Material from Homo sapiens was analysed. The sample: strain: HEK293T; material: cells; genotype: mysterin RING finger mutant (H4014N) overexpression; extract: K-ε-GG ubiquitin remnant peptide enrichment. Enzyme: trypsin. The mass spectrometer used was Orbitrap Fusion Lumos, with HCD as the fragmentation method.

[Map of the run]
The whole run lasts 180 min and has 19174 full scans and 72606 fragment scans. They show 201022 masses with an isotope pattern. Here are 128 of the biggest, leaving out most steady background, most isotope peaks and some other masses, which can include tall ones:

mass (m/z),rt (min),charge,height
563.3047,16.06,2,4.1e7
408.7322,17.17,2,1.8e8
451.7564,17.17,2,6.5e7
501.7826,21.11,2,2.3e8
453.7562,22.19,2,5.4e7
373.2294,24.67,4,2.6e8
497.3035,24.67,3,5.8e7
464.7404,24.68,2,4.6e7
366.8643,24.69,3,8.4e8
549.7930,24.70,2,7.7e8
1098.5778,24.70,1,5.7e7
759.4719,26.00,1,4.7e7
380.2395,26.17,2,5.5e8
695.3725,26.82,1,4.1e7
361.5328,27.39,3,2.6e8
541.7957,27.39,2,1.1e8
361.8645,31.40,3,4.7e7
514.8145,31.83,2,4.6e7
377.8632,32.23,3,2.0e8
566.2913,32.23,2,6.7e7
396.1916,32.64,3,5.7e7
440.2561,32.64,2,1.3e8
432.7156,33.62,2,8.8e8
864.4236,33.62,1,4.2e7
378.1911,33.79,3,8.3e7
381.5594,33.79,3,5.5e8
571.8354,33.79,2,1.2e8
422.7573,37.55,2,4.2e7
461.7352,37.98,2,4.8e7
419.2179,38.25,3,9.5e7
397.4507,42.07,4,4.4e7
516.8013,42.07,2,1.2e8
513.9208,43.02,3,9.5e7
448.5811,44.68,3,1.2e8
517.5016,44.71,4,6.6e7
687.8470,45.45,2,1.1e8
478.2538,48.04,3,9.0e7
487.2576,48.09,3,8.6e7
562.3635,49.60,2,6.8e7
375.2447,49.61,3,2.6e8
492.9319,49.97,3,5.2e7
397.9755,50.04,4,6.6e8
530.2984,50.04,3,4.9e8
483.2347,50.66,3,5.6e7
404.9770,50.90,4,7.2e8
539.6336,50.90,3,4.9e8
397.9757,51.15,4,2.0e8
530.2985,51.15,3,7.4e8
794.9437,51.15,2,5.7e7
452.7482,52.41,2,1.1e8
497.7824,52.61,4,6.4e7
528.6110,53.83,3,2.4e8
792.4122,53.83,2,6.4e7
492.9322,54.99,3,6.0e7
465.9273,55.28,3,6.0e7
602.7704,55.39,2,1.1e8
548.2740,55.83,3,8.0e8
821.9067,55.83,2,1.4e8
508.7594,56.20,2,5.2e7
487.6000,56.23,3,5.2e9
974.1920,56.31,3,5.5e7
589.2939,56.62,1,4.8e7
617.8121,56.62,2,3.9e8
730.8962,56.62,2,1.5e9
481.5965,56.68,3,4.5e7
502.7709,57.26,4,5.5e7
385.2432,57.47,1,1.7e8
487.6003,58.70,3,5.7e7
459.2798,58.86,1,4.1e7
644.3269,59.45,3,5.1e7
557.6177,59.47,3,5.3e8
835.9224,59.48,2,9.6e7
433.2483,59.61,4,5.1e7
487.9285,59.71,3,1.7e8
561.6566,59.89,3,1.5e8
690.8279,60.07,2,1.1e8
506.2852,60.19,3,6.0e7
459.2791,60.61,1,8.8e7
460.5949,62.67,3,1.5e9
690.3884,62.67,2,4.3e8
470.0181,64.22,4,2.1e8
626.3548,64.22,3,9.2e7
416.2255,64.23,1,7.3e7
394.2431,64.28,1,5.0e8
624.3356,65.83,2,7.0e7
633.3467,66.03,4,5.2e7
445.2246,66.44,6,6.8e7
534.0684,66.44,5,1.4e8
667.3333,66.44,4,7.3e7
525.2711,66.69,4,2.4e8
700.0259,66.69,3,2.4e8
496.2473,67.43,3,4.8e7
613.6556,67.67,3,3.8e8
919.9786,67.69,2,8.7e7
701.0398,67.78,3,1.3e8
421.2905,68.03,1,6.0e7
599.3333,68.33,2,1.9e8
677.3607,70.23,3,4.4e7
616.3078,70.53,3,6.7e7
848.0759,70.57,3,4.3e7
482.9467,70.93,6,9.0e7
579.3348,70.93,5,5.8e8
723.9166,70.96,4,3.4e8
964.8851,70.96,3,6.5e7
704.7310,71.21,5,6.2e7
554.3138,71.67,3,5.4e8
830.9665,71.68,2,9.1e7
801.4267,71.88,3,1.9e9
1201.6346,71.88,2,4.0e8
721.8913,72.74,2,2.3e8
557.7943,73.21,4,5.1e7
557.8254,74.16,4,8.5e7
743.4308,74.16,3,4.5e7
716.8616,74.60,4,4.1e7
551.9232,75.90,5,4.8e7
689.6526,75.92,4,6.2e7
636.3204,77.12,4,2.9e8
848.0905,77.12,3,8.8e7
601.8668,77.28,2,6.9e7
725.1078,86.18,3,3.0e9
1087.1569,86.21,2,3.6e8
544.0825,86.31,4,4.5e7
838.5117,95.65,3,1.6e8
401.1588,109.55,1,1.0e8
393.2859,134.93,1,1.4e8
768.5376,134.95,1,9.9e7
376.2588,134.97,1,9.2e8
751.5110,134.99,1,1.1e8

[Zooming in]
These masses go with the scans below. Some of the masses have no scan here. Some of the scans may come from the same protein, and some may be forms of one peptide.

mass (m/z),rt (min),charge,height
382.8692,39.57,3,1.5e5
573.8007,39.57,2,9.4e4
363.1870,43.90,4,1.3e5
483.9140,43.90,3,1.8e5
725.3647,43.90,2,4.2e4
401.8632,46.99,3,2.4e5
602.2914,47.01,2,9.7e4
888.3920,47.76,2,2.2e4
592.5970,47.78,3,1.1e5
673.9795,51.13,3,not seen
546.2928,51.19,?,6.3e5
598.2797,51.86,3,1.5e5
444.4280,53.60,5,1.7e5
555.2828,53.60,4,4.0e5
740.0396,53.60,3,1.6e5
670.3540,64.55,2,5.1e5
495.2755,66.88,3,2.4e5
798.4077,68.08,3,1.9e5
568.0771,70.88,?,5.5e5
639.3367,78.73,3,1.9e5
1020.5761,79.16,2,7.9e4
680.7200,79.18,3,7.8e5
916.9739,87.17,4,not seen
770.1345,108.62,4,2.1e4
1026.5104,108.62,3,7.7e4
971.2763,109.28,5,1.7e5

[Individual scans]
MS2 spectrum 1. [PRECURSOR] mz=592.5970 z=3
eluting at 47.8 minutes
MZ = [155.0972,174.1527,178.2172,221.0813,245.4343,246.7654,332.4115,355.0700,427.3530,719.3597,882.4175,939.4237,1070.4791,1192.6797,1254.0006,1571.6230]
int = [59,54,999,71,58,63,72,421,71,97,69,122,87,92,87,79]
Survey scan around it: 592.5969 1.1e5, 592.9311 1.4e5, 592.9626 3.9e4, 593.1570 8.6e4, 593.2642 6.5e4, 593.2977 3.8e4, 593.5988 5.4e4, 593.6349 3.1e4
Ions assigned:
y6	719.36
y7	882.42
y8	939.42
y9	1070.48
Rank 1: ATC[+57.0215]MK[+114.0429]MGYEEVSQK (fairly high, 90%)

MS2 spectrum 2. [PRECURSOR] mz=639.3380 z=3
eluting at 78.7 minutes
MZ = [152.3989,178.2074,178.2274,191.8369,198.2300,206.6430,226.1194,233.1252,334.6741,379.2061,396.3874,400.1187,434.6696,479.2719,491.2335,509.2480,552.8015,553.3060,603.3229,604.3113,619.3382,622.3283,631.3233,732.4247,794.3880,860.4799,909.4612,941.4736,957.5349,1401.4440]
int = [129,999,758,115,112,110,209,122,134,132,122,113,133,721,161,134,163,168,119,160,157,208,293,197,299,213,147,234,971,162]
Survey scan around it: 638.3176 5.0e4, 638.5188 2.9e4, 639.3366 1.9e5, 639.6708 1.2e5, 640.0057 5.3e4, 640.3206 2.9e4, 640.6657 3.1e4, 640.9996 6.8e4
Ions assigned:
y4	619.34
y5	732.42
y6	860.48
y7	957.53
y7^2	479.27
y8^2	552.80
b2	226.12
b5-H2O	631.32
b6-H2O	794.39
y8^2 M+1	553.31
Rank 1: QPYFIYFPQIK[+114.0429]TEK (medium, 65%) or QPYFIYFPQIKTEK[+114.0429] (very low, 25%)
The doubt is over which residue is modified.

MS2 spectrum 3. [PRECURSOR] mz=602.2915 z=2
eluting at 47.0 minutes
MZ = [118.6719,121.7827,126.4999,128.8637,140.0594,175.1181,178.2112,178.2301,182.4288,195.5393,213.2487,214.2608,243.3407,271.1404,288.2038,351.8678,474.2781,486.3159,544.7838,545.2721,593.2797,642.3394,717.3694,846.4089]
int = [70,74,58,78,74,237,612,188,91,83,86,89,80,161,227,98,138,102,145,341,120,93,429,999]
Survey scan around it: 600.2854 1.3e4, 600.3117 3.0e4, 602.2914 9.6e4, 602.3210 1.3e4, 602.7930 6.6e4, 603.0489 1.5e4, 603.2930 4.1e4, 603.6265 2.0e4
Ions assigned:
y1	175.12
y2	288.20
y3	474.28
y5	717.37
y6	846.41
y7^2	544.78
p-H2O^2	593.28
Rank 1: DK[+114.0429]EDQWIR (high, 99%)

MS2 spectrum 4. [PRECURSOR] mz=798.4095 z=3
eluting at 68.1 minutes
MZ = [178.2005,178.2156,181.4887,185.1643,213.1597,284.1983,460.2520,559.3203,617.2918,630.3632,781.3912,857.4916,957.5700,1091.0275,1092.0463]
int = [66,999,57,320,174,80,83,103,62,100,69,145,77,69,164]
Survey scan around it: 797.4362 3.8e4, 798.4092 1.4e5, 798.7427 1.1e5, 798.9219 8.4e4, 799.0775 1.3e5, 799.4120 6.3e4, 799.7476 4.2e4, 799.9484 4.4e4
Ions assigned:
y4	460.25
y5	559.32
y6	630.36
y8	857.49
y19^2	1091.03
b2	213.16
b3	284.20
a2	185.16
Rank 1: VIATFTC[+57.0215]SGEK[+114.0429]EVNLAVQNAK (fairly high, 90%)

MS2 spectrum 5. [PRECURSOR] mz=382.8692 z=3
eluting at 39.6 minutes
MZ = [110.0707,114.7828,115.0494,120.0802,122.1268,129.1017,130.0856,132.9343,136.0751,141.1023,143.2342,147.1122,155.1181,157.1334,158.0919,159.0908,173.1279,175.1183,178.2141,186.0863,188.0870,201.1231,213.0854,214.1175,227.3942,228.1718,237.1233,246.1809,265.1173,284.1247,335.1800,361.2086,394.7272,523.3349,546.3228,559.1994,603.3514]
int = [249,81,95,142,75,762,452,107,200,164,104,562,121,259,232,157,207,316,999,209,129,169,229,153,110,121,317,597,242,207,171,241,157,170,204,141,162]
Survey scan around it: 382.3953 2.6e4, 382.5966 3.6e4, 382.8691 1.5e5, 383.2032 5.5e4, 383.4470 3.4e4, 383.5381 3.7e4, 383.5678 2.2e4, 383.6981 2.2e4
Ions assigned:
y1	147.11
y2	246.18
y3	361.21
y4	603.35
b2	186.09
y1-H2O	129.10
y1-NH3	130.09
y2-H2O	228.17
a2	158.09
Rank 1: NAINMK[+114.0429]DVK (high, 99%)

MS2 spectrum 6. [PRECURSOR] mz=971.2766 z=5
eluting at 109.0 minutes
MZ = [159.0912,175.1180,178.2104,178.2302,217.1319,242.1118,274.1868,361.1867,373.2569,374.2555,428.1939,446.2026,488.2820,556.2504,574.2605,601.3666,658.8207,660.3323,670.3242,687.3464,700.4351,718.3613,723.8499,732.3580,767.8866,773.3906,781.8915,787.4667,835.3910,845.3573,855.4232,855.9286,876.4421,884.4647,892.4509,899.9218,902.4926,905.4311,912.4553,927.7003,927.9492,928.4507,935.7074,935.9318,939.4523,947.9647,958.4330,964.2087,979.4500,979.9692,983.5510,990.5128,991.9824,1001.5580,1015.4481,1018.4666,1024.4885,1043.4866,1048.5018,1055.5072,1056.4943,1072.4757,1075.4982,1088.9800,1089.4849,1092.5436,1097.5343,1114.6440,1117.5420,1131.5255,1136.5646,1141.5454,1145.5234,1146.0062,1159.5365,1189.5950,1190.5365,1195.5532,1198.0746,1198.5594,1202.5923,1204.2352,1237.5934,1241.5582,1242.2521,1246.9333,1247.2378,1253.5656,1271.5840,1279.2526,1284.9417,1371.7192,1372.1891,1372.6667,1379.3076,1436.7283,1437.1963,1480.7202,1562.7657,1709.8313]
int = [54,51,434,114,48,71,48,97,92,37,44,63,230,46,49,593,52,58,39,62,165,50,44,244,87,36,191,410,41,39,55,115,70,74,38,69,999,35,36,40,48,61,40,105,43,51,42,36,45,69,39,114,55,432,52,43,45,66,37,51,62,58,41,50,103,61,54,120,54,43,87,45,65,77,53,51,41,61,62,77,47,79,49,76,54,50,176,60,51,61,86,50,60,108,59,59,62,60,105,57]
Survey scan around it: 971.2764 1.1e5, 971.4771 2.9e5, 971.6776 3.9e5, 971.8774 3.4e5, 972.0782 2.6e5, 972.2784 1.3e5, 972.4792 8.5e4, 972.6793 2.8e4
Ions assigned: -
Rank 1: no reliable match

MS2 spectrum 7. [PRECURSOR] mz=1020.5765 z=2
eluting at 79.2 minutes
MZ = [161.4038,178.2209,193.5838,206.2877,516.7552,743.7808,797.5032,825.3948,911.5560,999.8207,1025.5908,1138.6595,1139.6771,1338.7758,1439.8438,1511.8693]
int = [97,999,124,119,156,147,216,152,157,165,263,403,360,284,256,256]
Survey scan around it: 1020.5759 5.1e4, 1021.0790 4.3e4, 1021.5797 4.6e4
Ions assigned:
y6	797.50
y7	911.56
y8	1025.59
y9	1138.66
y11	1338.78
y12	1439.84
Rank 1: ESVLTATSILNNPIVK[+114.0429]AR (fairly high, 90%)

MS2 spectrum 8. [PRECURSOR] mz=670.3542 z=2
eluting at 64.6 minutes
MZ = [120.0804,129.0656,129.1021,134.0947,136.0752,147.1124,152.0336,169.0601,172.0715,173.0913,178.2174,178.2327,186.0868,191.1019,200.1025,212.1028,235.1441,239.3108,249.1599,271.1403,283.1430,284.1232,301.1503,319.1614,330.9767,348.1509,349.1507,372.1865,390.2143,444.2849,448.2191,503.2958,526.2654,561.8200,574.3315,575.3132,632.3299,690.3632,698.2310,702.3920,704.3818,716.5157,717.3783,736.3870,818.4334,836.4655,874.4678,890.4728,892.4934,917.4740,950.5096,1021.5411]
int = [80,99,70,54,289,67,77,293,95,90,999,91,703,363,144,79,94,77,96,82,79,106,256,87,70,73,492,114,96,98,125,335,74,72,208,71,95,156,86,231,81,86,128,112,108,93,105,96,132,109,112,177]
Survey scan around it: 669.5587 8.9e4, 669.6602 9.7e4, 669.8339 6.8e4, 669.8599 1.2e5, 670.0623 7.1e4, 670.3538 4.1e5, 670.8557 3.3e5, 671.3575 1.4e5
Ions assigned:
y2	191.10
y3	319.16
y7	892.49
b2	186.09
b3	349.15
b4	448.22
b5	690.36
b7	950.51
b8	1021.54
b9^2	575.31
y2-H2O	173.09
y3-H2O	301.15
y4-H2O	372.19
y6-H2O	632.33
y7-H2O	874.47
b2-NH3	169.06
internal AQ	200.10
internal K[+114.0429]F	390.21
internal K[+114.0429]FL	503.30
internal K[+114.0429]FLA	574.33
Imm-F	120.08
Imm-Y	136.08
Rank 1: GQYVK[+114.0429]FLAQTA (high, 99%)

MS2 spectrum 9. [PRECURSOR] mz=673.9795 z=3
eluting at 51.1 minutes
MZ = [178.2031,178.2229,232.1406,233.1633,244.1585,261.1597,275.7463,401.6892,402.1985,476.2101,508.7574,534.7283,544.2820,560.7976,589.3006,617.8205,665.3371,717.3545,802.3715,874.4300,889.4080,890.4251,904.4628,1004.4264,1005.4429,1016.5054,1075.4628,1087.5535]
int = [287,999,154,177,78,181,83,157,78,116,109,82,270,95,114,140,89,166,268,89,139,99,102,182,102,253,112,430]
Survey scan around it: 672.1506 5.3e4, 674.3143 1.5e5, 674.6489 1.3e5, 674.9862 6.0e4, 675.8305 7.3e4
Ions assigned:
y6	802.37
y6^2	401.69
y7	889.41
y8	1004.43
y9	1075.46
b8	874.43
b10	1016.51
b10^2	508.76
Rank 1: TEK[+114.0429]SGSIGAADSPENWEK (fairly high, 90%)

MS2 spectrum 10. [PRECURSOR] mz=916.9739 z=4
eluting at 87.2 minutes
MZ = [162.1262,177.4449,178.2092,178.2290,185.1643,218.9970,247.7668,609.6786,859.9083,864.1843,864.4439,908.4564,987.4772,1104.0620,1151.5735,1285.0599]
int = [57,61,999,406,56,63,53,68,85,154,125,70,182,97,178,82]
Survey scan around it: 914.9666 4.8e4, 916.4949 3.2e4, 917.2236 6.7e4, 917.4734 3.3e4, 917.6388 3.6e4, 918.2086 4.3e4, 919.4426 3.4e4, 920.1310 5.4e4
Ions assigned: -
Rank 1: unknown

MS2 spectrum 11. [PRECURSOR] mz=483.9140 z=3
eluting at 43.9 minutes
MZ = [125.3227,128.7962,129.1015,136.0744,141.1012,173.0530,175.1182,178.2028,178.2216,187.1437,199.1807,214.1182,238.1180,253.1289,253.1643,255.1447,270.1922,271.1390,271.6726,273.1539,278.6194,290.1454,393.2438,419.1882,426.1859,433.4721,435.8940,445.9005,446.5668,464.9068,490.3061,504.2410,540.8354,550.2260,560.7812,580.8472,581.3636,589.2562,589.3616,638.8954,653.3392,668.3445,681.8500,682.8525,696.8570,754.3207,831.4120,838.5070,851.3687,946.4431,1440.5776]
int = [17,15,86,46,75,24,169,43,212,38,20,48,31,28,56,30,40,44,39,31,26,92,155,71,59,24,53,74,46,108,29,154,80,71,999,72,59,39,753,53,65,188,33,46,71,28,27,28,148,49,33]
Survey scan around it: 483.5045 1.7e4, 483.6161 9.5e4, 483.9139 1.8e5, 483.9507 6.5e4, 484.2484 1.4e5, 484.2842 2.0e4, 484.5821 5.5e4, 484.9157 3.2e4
Ions assigned:
y1	175.12
y2	290.15
y3	419.19
y4	550.23
y6	754.32
y7	851.37
y7^2	426.19
y8^2	504.24
y9^2	560.78
y10^2	681.85
Rank 1: SK[+114.0429]LRPGFMEDR (high, 99%)

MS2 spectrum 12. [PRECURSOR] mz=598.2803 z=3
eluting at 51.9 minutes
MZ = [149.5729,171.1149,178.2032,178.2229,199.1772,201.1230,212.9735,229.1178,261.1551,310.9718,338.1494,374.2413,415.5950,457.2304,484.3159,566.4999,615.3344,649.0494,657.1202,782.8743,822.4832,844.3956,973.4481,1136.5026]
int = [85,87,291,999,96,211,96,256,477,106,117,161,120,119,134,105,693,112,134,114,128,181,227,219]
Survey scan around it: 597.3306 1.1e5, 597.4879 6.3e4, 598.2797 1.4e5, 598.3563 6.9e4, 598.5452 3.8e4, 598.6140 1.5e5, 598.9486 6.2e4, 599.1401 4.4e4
Ions assigned:
y5	615.33
y7	844.40
y8	973.45
y9	1136.50
y12^2	782.87
b2	229.12
a2	201.12
Rank 1: LDADK[+114.0429]YENDPELEK (fairly high, 90%)

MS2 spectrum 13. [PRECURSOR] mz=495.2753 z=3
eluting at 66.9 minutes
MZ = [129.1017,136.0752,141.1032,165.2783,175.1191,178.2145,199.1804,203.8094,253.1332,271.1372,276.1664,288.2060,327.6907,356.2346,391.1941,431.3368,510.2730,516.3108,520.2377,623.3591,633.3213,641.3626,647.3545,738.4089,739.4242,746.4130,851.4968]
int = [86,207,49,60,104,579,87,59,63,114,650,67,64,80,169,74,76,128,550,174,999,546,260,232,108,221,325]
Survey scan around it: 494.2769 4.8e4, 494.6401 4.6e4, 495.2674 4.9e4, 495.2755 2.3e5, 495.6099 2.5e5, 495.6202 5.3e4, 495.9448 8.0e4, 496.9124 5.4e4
Ions assigned:
y1	175.12
y2	276.17
y3	391.19
y4	520.24
y5	633.32
y6	746.41
b2	356.23
b5	641.36
b6	738.41
b7	851.50
b5-H2O	623.36
Rank 1: IK[+114.0429]IGDPLLEDTR (high, 99%)

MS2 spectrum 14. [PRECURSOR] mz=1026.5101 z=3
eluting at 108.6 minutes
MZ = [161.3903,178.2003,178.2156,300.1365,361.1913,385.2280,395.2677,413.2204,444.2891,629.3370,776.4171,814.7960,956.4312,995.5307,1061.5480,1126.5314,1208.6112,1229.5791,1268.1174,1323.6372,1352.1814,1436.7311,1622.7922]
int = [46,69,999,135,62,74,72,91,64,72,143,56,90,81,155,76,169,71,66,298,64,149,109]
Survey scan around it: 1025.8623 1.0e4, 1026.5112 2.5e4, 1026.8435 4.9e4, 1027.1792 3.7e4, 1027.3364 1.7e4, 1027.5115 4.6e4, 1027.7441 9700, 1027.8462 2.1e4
Ions assigned:
y7	776.42
y10	1061.55
y11	1208.61
y12	1323.64
y13	1436.73
y14	1622.79
b3	300.14
b4	413.22
b9	956.43
b11	1126.53
y22-NH3^2	1268.12
a4	385.23
internal SK[+114.0429]WL	629.34
Rank 1: MPAILDGEEAVSK[+114.0429]WLDFGEVSTQEALK (fairly high, 90%)

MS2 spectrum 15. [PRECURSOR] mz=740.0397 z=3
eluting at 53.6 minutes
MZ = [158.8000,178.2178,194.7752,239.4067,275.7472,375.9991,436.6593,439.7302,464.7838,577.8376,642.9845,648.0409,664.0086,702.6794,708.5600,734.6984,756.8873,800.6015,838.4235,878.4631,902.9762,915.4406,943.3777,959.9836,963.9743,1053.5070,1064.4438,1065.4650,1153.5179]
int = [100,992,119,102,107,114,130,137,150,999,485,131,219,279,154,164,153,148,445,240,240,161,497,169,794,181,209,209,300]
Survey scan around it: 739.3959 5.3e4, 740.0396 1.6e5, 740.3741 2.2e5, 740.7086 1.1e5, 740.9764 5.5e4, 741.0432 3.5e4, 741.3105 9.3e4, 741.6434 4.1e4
Ions assigned:
y6^2	464.78
y8^2	577.84
y11^2	756.89
y12^2	838.42
y14^2	959.98
b9	1064.44
Rank 1: LDADKYENDPELEK[+114.0429]IRR (fairly high, 90%)

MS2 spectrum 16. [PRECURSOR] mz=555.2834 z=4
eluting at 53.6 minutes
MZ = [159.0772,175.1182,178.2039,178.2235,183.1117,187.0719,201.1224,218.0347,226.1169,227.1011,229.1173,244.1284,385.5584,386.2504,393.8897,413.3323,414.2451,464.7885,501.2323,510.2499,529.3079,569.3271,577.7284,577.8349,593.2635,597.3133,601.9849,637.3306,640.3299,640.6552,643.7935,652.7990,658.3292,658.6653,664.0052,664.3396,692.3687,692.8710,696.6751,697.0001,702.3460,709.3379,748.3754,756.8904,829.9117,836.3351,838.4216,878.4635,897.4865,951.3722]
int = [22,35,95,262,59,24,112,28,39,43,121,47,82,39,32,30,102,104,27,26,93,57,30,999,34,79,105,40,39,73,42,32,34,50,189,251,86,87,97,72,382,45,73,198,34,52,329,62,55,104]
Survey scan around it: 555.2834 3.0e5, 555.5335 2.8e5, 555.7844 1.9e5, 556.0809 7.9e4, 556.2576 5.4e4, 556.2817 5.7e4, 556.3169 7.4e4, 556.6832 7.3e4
The same neutral mass as scan 15, in a different charge state and at about the same time. Shared peaks include scan 15's y6^2, y8^2, y11^2 and y12^2.
Ions assigned:
y1	175.12
y6^2	464.79
y7^2	529.31
y8^2	577.83
y8^3	385.56
y10^2	692.37
y11^2	756.89
y12^2	838.42
y13^3	601.98
y14^3	640.33
y15^3	664.01
y16^3	702.35
b2	229.12
y8-NH3^2	569.33
y11-NH3^2	748.38
y12-NH3^2	829.91
a2	201.12
internal DA-CO	159.08
internal DA	187.07
internal PE	227.10
internal DK	244.13
y15^3 M+1	664.34
y10^2 M+1	692.87
Rank 1: LDADKYENDPELEK[+114.0429]IRR (high, 99%)

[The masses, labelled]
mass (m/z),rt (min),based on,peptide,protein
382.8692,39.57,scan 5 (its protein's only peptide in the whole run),NAINMK[+114.0429]DVK,SYT1 (rests on one peptide)
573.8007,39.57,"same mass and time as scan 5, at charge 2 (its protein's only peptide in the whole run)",NAINMK[+114.0429]DVK,SYT1 (rests on one peptide)
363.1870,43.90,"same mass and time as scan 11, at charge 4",SK[+114.0429]LRPGFMEDR,ZNF326
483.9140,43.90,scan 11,SK[+114.0429]LRPGFMEDR,ZNF326
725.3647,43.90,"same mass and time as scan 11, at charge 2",SK[+114.0429]LRPGFMEDR,ZNF326
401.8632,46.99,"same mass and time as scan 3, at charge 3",DK[+114.0429]EDQWIR,ADI1
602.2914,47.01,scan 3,DK[+114.0429]EDQWIR,ADI1
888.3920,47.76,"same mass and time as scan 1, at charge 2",ATC[+57.0215]MK[+114.0429]MGYEEVSQK,OTULIN
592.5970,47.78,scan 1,ATC[+57.0215]MK[+114.0429]MGYEEVSQK,OTULIN
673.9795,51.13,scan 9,TEK[+114.0429]SGSIGAADSPENWEK,HMCES
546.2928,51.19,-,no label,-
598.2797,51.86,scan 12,LDADK[+114.0429]YENDPELEK,ADI1
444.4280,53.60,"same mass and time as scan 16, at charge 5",LDADKYENDPELEK[+114.0429]IRR,ADI1
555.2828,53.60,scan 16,LDADKYENDPELEK[+114.0429]IRR,ADI1
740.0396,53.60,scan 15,LDADKYENDPELEK[+114.0429]IRR,ADI1
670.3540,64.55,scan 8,GQYVK[+114.0429]FLAQTA,ADI1
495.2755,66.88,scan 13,IK[+114.0429]IGDPLLEDTR,ALDH9A1
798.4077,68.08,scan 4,VIATFTC[+57.0215]SGEK[+114.0429]EVNLAVQNAK,ALDH9A1
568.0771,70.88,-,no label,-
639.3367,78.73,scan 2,QPYFIYFPQIK[+114.0429]TEK (site uncertain),HMCES
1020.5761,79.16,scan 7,ESVLTATSILNNPIVK[+114.0429]AR,ZNF326
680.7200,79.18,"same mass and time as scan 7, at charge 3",ESVLTATSILNNPIVK[+114.0429]AR,ZNF326
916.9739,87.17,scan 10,no label,-
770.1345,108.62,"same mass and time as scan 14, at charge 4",MPAILDGEEAVSK[+114.0429]WLDFGEVSTQEALK,HMCES
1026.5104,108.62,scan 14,MPAILDGEEAVSK[+114.0429]WLDFGEVSTQEALK,HMCES
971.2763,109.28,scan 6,no label,-

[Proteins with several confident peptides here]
- Scans 2, 9 and 14: 3 peptides of Abasic site processing protein HMCES (HMCES, Q96FZ2). These scans cover residues 138-166 and 213-239 of its 354 residues.
- Scans 3, 8, 12, 15 and 16: 4 peptides of Acireductone dioxygenase (ADI1, Q9BV57). These scans cover residues 41-57, 109-116 and 169-179 of its 179 residues.
- Scans 4 and 13: 2 peptides of 4-trimethylaminobutyraldehyde dehydrogenase (ALDH9A1, P49189). These scans cover residues 39-59 and 315-326 of its 494 residues.
- Scans 7 and 11: 2 peptides of DBIRD complex subunit ZNF326 (ZNF326, Q5BKZ1). These scans cover residues 139-149 and 444-461 of its 582 residues.